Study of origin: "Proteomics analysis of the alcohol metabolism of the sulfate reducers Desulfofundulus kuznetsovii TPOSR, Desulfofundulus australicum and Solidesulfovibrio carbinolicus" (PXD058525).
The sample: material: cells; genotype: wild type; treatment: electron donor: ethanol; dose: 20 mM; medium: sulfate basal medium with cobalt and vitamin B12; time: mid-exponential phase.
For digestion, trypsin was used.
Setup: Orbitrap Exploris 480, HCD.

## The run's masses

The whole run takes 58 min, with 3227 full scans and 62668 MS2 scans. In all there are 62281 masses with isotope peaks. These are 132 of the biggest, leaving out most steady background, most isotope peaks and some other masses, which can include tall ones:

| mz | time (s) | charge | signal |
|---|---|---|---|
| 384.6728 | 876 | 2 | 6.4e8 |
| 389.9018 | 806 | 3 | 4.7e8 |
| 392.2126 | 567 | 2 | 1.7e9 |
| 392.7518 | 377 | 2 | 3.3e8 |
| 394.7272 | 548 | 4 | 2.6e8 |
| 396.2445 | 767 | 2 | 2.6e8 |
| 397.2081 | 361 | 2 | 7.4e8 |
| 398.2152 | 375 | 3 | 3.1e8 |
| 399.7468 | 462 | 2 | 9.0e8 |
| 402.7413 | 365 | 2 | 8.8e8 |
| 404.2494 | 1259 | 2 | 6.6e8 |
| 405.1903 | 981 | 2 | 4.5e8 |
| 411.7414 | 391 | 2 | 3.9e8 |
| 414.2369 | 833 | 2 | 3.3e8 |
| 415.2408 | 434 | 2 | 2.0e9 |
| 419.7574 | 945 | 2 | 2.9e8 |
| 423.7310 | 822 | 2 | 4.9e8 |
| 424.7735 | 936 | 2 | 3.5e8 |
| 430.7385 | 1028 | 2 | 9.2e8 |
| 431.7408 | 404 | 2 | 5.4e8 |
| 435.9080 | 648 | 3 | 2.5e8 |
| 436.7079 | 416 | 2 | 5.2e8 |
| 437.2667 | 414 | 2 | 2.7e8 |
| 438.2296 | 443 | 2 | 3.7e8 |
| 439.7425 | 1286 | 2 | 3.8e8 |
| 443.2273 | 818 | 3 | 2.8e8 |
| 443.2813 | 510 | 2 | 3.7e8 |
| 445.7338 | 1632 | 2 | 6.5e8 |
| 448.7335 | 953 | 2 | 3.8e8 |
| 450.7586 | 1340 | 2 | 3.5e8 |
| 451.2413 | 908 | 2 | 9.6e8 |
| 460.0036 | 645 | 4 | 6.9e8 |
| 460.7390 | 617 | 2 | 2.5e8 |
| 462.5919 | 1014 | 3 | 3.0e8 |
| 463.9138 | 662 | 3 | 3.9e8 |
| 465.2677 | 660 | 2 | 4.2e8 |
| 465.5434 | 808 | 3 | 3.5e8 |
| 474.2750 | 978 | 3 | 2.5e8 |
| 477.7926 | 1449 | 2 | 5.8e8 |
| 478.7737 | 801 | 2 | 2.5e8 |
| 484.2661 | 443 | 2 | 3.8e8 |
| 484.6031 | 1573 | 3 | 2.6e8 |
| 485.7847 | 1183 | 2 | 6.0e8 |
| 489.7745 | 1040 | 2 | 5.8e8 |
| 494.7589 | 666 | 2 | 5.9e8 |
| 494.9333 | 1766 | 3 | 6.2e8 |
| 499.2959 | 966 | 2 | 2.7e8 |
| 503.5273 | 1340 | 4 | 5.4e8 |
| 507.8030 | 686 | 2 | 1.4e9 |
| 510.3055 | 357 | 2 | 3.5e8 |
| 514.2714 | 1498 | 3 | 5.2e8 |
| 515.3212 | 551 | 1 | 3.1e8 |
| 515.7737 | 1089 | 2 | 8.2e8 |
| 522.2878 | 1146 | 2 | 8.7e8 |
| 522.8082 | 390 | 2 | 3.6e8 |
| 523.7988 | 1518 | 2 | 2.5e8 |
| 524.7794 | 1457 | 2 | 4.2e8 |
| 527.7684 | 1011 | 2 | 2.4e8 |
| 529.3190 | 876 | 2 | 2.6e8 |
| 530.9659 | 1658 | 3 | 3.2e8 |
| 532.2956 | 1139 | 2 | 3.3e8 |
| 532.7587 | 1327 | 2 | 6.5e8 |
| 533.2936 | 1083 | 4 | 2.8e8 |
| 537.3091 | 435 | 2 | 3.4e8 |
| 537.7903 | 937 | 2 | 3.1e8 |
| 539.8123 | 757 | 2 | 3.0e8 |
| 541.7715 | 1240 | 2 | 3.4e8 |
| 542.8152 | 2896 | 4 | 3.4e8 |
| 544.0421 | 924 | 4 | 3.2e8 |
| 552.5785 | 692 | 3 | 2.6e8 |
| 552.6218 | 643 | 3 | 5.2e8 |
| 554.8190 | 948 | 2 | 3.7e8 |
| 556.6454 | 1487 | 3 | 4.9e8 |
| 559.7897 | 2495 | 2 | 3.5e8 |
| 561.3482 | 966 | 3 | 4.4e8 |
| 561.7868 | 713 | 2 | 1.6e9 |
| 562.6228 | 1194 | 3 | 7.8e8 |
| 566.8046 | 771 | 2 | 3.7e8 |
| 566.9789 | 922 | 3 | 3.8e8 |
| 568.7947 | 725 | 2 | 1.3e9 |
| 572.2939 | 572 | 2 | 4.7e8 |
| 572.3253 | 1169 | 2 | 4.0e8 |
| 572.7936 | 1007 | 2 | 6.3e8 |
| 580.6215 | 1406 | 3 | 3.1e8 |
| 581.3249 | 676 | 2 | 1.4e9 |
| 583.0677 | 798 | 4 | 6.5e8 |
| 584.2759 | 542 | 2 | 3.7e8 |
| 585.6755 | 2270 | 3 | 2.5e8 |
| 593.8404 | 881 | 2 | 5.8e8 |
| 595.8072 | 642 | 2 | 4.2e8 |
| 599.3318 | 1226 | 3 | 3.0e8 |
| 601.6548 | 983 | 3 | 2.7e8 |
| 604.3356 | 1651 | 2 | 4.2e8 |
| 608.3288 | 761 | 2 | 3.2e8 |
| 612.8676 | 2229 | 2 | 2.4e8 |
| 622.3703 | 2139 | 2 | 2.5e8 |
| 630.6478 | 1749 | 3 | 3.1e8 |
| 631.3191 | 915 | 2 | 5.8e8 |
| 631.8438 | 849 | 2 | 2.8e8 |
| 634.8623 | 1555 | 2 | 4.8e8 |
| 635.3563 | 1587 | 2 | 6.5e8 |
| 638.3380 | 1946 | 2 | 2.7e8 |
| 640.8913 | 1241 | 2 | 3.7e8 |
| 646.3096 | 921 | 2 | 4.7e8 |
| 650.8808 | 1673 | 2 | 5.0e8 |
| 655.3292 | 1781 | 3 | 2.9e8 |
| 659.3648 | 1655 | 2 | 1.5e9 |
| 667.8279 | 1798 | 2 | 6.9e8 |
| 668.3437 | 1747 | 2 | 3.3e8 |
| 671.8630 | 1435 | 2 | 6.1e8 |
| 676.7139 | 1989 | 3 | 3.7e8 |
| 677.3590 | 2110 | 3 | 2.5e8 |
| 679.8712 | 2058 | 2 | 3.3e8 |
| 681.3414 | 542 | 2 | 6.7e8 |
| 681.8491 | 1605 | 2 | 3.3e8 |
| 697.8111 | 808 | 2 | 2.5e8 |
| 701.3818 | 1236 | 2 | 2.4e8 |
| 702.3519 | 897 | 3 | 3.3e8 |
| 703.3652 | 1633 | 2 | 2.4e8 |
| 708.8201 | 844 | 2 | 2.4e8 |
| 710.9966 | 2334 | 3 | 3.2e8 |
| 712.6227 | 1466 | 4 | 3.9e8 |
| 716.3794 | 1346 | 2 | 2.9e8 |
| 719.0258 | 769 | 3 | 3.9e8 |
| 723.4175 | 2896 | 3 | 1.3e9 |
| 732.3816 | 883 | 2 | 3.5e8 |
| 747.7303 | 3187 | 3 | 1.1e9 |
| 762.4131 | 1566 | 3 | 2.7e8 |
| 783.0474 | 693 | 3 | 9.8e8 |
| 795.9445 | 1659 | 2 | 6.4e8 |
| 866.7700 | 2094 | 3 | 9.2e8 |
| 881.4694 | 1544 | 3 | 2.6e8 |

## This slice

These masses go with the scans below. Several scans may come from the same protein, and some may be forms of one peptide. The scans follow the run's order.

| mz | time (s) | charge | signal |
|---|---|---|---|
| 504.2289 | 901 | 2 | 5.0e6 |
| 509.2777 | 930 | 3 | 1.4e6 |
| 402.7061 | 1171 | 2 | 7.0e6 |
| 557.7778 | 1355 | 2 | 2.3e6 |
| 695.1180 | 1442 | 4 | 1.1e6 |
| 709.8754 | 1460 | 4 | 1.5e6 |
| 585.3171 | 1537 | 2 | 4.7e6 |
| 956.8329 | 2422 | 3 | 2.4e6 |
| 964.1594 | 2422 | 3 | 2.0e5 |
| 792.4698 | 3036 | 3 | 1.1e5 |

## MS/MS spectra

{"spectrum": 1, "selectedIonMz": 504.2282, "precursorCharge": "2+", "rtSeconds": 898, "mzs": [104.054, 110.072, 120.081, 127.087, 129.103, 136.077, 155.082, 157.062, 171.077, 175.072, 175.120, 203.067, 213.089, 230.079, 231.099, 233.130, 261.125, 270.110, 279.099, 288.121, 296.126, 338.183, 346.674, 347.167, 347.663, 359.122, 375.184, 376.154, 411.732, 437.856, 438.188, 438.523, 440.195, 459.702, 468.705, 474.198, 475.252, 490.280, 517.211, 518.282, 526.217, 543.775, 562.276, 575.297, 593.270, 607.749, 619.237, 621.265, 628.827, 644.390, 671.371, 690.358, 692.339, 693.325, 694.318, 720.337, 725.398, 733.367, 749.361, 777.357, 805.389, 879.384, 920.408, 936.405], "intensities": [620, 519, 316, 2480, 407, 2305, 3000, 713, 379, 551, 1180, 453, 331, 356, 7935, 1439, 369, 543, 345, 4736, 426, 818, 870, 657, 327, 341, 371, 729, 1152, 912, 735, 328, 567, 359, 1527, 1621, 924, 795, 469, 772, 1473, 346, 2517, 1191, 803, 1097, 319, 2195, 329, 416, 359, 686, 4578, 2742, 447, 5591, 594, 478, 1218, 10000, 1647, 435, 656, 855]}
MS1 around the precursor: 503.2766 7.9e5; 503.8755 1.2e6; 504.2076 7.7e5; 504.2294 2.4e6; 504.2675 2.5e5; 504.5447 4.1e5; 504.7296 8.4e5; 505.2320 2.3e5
Fragment annotation: y2 231.099 | y3 288.121 | y6 690.358 | y7 805.389 | y8 920.408 | b2 203.067 | b4 474.198 | b5 621.265 | b6 720.337 | b7 777.357 | y2-H2O 213.089 | y3-H2O 270.110 | a2 175.072 | a5 593.270 | a6 692.339 | a7 749.361 | GP-CO internal 127.087 | GP internal 155.082 | imm. F 120.081
Best candidate: SDDRFVGPD - 99%
Protein: tRNA (N6-threonylcarbamoyladenosine(37)-N6)-methyltransferase TrmO (tsaA, A0A4P6HP69, Solidesulfovibrio carbinolicus)

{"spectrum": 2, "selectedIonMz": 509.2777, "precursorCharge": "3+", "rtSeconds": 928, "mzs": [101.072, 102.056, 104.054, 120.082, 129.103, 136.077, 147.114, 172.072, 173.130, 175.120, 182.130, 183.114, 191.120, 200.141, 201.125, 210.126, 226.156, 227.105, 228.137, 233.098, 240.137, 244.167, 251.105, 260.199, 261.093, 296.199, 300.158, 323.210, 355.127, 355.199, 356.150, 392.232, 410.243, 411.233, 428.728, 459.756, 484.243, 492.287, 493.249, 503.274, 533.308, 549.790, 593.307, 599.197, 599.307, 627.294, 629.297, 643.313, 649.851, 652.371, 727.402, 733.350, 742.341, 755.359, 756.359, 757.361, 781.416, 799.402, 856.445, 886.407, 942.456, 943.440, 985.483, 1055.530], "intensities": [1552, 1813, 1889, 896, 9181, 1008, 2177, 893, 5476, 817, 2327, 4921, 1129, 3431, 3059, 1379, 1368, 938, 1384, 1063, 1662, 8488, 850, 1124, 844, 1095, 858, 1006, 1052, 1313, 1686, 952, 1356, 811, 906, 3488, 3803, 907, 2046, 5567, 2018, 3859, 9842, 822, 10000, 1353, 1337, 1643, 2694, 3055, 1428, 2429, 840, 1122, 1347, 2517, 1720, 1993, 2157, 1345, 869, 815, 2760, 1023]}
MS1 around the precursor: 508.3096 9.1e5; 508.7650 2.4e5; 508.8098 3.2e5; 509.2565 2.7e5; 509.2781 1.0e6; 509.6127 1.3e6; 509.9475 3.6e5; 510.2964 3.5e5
Fragment annotation: y1 147.114 | y2 244.167 | y5 599.307 | y5²⁺ 300.158 | y6 727.402 | y7 856.445 | y7²⁺ 428.728 | y8 985.483 | y8²⁺ 493.249 | y9²⁺ 549.790 | y10²⁺ 593.307 | y11²⁺ 649.851 | b2 228.137 | y1-H2O 129.103 | y2-H2O 226.156 | y3-H2O 355.199 | y4-H2O 484.243 | b2-H2O 210.126 | b3-H2O 323.210 | b4-H2O 410.243 | b4-NH3 411.233 | b6-H2O 652.371 | b7-H2O 781.416 | a1 101.072 | a2 200.141 | prec-H2O³⁺ 503.274 | IS-CO internal 173.130 | IS-H2O internal 183.114 | IS internal 201.125 | PE internal 227.105 | PEE internal 356.150 | imm. E 102.056
Best candidate: QVISIEEKPEEPK - 99%
Protein: Glucose-1-phosphate thymidylyltransferase (rfbA, A0A4P6HIC6, Solidesulfovibrio carbinolicus)

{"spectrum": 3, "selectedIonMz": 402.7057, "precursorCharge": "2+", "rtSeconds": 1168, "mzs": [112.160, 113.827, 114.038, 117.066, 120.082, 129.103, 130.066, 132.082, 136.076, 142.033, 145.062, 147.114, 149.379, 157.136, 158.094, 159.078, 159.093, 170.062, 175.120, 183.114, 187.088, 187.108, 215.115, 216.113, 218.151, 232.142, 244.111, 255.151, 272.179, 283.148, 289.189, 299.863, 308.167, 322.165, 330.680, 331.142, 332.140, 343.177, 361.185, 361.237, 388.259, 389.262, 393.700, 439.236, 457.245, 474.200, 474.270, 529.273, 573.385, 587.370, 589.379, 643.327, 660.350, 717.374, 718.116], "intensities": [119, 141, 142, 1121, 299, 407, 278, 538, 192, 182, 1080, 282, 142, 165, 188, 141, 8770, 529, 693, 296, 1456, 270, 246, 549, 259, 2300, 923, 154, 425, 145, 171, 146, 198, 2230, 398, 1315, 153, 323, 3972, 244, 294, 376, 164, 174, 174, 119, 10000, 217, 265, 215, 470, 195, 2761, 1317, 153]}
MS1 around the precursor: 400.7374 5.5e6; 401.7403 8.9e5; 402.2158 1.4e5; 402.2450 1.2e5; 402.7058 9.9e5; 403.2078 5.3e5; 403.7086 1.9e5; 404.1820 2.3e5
Fragment annotation: y1 175.120 | y2 232.142 | y3 361.185 | y4 474.270 | y5 660.350 | y5²⁺ 330.680 | y6 717.374 | b2 145.062 | b3 331.142 | y1-NH3 158.094 | y2-NH3 215.115 | y3-H2O 343.177 | y4-NH3 457.245 | y5-NH3 643.327 | y5-NH3²⁺ 322.165 | a2 117.066 | prec-H2O²⁺ 393.700 | GW-CO internal 216.113 | GW internal 244.111 | imm. W 159.093
Best candidate: SGWLEGR - 99%
Protein: tRNA (N6-threonylcarbamoyladenosine(37)-N6)-methyltransferase TrmO (tsaA, A0A4P6HP69, Solidesulfovibrio carbinolicus)

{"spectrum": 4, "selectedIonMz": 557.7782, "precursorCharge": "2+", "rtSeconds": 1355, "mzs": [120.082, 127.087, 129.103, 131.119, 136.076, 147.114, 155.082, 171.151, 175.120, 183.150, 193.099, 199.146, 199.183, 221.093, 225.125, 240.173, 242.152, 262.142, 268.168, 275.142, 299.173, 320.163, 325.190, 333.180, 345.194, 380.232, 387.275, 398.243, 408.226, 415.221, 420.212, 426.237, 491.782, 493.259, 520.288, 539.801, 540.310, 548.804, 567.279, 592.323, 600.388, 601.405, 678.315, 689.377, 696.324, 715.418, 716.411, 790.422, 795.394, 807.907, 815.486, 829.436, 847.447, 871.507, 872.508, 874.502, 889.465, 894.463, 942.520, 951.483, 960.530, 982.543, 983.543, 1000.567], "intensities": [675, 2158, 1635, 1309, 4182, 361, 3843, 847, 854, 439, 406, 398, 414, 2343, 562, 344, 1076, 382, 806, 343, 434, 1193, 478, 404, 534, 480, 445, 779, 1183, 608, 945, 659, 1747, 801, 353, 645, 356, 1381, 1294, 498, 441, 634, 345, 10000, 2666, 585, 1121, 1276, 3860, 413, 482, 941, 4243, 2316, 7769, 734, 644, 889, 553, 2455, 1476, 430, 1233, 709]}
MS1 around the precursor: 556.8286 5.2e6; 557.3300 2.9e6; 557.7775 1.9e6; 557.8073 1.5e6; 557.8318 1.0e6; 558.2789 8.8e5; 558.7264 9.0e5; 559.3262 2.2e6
Fragment annotation: y1 147.114 | y2 262.142 | y3 333.180 | y4 420.212 | y5 567.279 | y6 696.324 | y7 795.394 | y8 894.463 | y9 951.483 | b2 221.093 | b3 320.163 | y1-H2O 129.103 | y5-H2O²⁺ 275.142 | y6-H2O 678.315 | a2 193.099 | imm. F 120.082 | imm. Y 136.076
Best candidate: YGVVEFSADK - 99%
Protein: Glucose-1-phosphate thymidylyltransferase (rfbA, A0A4P6HIC6, Solidesulfovibrio carbinolicus)

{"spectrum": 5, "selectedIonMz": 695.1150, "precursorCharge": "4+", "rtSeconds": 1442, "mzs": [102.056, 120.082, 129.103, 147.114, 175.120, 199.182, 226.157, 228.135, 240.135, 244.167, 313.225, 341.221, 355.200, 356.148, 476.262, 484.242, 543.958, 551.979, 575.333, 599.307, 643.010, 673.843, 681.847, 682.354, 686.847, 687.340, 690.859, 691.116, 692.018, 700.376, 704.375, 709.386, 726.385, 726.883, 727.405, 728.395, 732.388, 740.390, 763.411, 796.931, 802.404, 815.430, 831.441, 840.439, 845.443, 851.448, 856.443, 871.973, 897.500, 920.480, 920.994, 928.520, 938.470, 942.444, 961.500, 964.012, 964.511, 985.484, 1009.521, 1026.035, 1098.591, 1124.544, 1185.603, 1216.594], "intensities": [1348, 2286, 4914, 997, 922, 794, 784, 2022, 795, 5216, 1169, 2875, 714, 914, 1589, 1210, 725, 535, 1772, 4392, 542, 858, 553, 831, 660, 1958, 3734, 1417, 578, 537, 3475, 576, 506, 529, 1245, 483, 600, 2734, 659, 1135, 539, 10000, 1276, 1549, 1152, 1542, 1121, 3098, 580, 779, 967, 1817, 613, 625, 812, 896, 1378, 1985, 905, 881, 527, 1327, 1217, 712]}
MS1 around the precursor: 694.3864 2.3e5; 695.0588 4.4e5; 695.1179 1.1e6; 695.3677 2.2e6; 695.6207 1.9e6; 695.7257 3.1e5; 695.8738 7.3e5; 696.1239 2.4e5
Relative to scan 2, the neutral mass is about 1251.62 Da heavier. Recurring here: scan 2's y1, y2, y5, y6, y7 and y8.
Fragment annotation: y1 147.114 | y2 244.167 | y5 599.307 | y6 727.405 | y7 856.443 | y8 985.484 | y9 1098.591 | y10 1185.603 | y13²⁺ 763.411 | y14³⁺ 551.979 | y16²⁺ 920.480 | y17²⁺ 964.012 | y17³⁺ 643.010 | y18³⁺ 692.018 | b4 476.262 | b5 575.333 | b6 704.375 | b7 851.448 | b8 938.470 | b9 1009.521 | b10 1124.544 | b12²⁺ 690.859 | b13²⁺ 740.390 | b14²⁺ 796.931 | b15²⁺ 840.439 | b17²⁺ 961.500 | b18²⁺ 1026.035 | b21³⁺ 802.404 | b22³⁺ 845.443 | y1-H2O 129.103 | y2-H2O 226.157 | y3-H2O 355.200 | y4-H2O 484.242 | y6-H2O 709.386 | b6-NH3 687.340 | b12-H2O²⁺ 681.847 | b15-H2O²⁺ 831.441 | QV internal 228.135 | QVI internal 341.221 | PEE internal 356.148 | imm. E 102.056 | imm. F 120.082 | b12-H2O²⁺ isotope 682.354 | y17²⁺ isotope 964.511
Best candidate: RYGVVEFSADKQVISIEEKPEEPK - 90%
Protein: Glucose-1-phosphate thymidylyltransferase (rfbA, A0A4P6HIC6, Solidesulfovibrio carbinolicus)

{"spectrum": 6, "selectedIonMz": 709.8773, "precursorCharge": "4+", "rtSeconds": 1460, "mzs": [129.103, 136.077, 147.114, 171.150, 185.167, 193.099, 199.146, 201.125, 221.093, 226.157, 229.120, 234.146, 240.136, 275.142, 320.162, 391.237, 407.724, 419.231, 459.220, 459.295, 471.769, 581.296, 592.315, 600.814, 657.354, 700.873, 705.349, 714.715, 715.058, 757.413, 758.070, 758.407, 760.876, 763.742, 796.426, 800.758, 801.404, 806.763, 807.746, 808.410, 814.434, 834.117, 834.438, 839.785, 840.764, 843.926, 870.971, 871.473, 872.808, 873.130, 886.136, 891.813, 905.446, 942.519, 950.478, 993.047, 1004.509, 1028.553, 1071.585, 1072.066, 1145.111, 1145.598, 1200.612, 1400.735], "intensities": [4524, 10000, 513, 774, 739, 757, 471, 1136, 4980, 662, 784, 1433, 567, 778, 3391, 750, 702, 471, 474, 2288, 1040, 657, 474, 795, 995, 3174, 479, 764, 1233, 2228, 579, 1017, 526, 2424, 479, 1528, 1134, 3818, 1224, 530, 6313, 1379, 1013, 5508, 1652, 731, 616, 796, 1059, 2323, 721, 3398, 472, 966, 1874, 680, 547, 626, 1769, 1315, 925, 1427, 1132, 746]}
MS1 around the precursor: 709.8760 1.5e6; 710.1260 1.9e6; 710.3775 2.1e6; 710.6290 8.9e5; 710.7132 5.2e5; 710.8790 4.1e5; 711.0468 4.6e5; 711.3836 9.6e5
Against scan 4, the neutral mass is about 1721.94 Da heavier. Recurring here: that scan's b2, b3 and y1.
Fragment annotation: y1 147.114 | y2 234.146 | y4 459.295 | y7 814.434 | y7²⁺ 407.724 | y8²⁺ 471.769 | y9 1071.585 | y10 1200.612 | y10²⁺ 600.814 | y11²⁺ 657.354 | y12 1400.735 | y12²⁺ 700.873 | y13²⁺ 757.413 | y15²⁺ 870.971 | y19³⁺ 714.715 | y20²⁺ 1145.111 | y20³⁺ 763.742 | y21³⁺ 806.763 | y22³⁺ 839.785 | y23³⁺ 872.808 | y24³⁺ 891.813 | b2 221.093 | b3 320.162 | b4 419.231 | y1-H2O 129.103 | y7-H2O 796.426 | a2 193.099 | a4 391.237 | VV-CO internal 171.150 | VV internal 199.146 | IS internal 201.125 | KP internal 226.157 | VE internal 229.120 | PEEPK internal 581.296 | imm. Y 136.077 | y15²⁺ isotope 871.473
Best candidate: YGVVEFSADKQVISIEEKPEEPKSK - 99%
Protein: Glucose-1-phosphate thymidylyltransferase (rfbA, A0A4P6HIC6, Solidesulfovibrio carbinolicus)

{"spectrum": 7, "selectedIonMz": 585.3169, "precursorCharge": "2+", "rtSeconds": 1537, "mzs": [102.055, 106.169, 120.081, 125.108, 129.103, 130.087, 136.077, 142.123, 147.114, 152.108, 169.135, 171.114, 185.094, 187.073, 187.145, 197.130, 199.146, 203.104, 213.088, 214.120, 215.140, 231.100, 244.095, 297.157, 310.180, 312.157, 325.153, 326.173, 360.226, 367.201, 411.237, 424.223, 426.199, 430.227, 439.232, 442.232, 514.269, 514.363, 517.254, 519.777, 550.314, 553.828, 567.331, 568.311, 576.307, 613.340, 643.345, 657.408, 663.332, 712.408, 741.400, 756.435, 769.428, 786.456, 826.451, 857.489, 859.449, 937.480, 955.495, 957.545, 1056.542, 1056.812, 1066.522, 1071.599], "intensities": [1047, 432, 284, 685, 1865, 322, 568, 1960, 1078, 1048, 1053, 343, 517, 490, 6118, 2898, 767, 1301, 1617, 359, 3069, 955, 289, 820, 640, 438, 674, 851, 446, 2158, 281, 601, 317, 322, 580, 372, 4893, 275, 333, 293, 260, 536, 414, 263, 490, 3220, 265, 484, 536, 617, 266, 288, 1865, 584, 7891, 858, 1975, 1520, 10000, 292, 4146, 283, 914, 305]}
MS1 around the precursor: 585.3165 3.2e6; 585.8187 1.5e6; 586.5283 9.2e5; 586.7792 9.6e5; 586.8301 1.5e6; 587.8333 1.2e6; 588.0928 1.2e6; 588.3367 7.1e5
Fragment annotation: y1 147.114 | y2 310.180 | y3 367.201 | y4 514.269 | y5 613.340 | y6 712.408 | y7 769.428 | y8 826.451 | y9 955.495 | y10 1056.542 | b2 215.140 | y1-H2O 129.103 | y1-NH3 130.087 | y9-H2O 937.480 | b2-H2O 197.130 | b3-H2O 326.173 | a2 187.145 | prec-H2O²⁺ 576.307 | EG internal 187.073 | VV internal 199.146 | TE-CO internal 203.104 | TE-H2O internal 213.088 | GGV internal 214.120 | TE internal 231.100 | EGG internal 244.095 | imm. E 102.055 | imm. F 120.081 | imm. Y 136.077
Best candidate: LTEGGVVFGYK - 99%
Protein: Glucose-1-phosphate thymidylyltransferase (rfbA, A0A4P6HIC6, Solidesulfovibrio carbinolicus)

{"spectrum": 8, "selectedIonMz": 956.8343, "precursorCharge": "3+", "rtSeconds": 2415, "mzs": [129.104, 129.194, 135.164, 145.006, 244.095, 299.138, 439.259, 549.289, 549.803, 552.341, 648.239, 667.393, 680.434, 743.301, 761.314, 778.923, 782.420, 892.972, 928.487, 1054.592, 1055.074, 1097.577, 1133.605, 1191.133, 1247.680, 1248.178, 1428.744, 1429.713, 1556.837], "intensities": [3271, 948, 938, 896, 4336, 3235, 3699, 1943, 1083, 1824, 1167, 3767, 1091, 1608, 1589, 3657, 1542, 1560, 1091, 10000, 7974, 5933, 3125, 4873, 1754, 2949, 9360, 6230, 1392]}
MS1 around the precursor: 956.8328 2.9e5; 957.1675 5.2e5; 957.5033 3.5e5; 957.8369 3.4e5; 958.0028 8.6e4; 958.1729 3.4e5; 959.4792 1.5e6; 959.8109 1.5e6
Fragment annotation: y7 667.393 | y8 782.420 | y11 1097.577 | y11²⁺ 549.289 | y14 1428.744 | y15 1556.837 | y15²⁺ 778.923 | y17²⁺ 892.972 | y20²⁺ 1054.592 | y22²⁺ 1133.605 | y23²⁺ 1191.133 | y24²⁺ 1247.680 | b3 244.095 | b8 761.314 | b8-H2O 743.301 | PLLD internal 439.259 | PLLDI internal 552.341 | PLLDIK internal 680.434 | y24²⁺ isotope 1248.178
Best candidate: GADMLDGTPLLDIKPYAPAFDAPAGPVR - 90%
Protein: tRNA (N6-threonylcarbamoyladenosine(37)-N6)-methyltransferase TrmO (tsaA, A0A4P6HP69, Solidesulfovibrio carbinolicus)

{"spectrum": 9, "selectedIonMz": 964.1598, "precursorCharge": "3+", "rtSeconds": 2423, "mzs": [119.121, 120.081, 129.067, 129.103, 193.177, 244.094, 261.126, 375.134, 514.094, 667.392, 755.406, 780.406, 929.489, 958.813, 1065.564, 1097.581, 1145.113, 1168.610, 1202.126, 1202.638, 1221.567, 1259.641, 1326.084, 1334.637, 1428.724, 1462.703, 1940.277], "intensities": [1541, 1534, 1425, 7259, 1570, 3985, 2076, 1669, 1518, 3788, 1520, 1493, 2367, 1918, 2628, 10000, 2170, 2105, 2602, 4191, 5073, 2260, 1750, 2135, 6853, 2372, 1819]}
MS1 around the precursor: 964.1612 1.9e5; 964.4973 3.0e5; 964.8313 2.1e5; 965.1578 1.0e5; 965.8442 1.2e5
Fragment annotation: y7 667.392 | y9 929.489 | y11 1097.581 | y12 1168.610 | y14 1428.724 | y20²⁺ 1065.564 | y23²⁺ 1202.126 | b2 129.067 | b3 244.094 | b4 375.134 | b12 1221.567 | b13 1334.637 | b14 1462.703 | b15²⁺ 780.406 | PY internal 261.126 | imm. F 120.081 | y23²⁺ isotope 1202.638
Best candidate: GADMLDGTPLLDIKPYAPAFDAPAGPVR plus a sodium ion in place of a proton (+21.982 Da), site not determined - 40%
Protein: tRNA (N6-threonylcarbamoyladenosine(37)-N6)-methyltransferase TrmO (tsaA, A0A4P6HP69, Solidesulfovibrio carbinolicus), if the peptide is right

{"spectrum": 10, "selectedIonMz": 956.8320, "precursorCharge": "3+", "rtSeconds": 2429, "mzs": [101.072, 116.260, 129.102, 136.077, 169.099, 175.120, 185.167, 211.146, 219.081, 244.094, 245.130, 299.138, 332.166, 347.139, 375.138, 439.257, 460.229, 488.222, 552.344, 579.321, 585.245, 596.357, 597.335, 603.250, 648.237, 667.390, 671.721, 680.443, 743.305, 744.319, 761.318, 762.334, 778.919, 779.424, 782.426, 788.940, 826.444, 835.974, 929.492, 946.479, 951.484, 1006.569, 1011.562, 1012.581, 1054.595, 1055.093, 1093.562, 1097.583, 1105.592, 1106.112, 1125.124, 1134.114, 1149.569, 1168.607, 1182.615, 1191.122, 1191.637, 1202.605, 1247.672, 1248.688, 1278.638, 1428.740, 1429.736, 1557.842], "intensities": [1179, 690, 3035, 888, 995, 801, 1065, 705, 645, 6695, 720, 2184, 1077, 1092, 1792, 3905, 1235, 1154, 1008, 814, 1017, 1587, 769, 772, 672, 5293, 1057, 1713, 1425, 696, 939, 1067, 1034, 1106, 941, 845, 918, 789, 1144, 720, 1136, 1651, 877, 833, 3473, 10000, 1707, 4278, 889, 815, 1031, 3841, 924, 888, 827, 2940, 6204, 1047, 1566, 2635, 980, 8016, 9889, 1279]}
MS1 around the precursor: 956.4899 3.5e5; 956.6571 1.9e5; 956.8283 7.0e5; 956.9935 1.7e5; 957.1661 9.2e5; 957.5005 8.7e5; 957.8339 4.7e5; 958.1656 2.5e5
Same precursor as scan 8 and at about the same time. Recurring here: scan 8's y7, y8, y11, y14, y15²⁺, y20²⁺, y23²⁺ and y24²⁺.
Fragment annotation: y1 175.120 | y6 596.357 | y7 667.390 | y8 782.426 | y9 929.492 | y11 1097.583 | y12 1168.607 | y14 1428.740 | y15²⁺ 778.919 | y20²⁺ 1054.595 | y23²⁺ 1191.122 | y24²⁺ 1247.672 | b3 244.094 | b4 375.138 | b5 488.222 | b6 603.250 | b8 761.318 | y6-NH3 579.321 | y16-H2O²⁺ 826.444 | y22-NH3²⁺ 1125.124 | y23-NH3²⁺ 1182.615 | b6-H2O 585.245 | b8-H2O 743.305 | a2 101.072 | a4 347.139 | a5 460.229 | AP internal 169.099 | PL internal 211.146 | PYA internal 332.166 | PLLD internal 439.257 | PLLDI internal 552.344 | PLLDIK internal 680.443 | imm. Y 136.077 | y15²⁺ isotope 779.424 | y14 isotope 1429.736
Best candidate: GADMLDGTPLLDIKPYAPAFDAPAGPVR - 99%
Protein: tRNA (N6-threonylcarbamoyladenosine(37)-N6)-methyltransferase TrmO (tsaA, A0A4P6HP69, Solidesulfovibrio carbinolicus)

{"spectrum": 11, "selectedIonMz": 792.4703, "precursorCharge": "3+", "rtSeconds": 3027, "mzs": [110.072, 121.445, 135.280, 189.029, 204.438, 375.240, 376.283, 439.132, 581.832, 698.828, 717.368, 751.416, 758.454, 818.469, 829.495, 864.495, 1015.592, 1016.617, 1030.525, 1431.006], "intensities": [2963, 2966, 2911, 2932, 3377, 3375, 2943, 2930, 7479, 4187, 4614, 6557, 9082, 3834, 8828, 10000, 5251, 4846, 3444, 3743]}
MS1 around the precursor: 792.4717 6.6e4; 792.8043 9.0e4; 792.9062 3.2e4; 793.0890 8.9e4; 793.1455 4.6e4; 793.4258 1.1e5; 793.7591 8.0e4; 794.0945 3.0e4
Fragment annotation: y3 375.240 | y7 758.454 | y8 829.495 | y10 1015.592 | b11²⁺ 581.832
Best candidate: RPNPIGLSVVEVVSVAGNVLTVR - 60%
Protein: tRNA (N6-threonylcarbamoyladenosine(37)-N6)-methyltransferase TrmO (tsaA, A0A4P6HP69, Solidesulfovibrio carbinolicus), if the peptide is right

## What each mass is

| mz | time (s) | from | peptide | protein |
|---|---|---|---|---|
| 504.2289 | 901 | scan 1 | SDDRFVGPD | tsaA |
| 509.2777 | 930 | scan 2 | QVISIEEKPEEPK | rfbA |
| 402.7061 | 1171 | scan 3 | SGWLEGR | tsaA |
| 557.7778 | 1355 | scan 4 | YGVVEFSADK | rfbA |
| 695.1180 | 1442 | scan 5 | RYGVVEFSADKQVISIEEKPEEPK | rfbA |
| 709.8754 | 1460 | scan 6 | YGVVEFSADKQVISIEEKPEEPKSK | rfbA |
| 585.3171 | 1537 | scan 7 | LTEGGVVFGYK | rfbA |
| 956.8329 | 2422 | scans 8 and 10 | GADMLDGTPLLDIKPYAPAFDAPAGPVR | tsaA |
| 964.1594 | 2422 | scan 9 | GADMLDGTPLLDIKPYAPAFDAPAGPVR with a sodium ion in place of a proton (+21.982 Da); the site is not settled (only a guess) | tsaA, if the peptide is right |
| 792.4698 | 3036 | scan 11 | RPNPIGLSVVEVVSVAGNVLTVR (uncertain) | tsaA, if the peptide is right |

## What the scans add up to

- Scans 1, 3, 8 and 10: 3 peptides of tRNA (N6-threonylcarbamoyladenosine(37)-N6)-methyltransferase TrmO (tsaA, A0A4P6HP69, Solidesulfovibrio carbinolicus). These scans cover residues 116-150 and 159-167 of its 167 residues. Scans 9 and 11 may belong here too.
- Scans 2, 4, 5, 6 and 7: 5 peptides of Glucose-1-phosphate thymidylyltransferase (rfbA, A0A4P6HIC6, Solidesulfovibrio carbinolicus). These scans cover residues 126-136 and 142-167 of its 289 residues.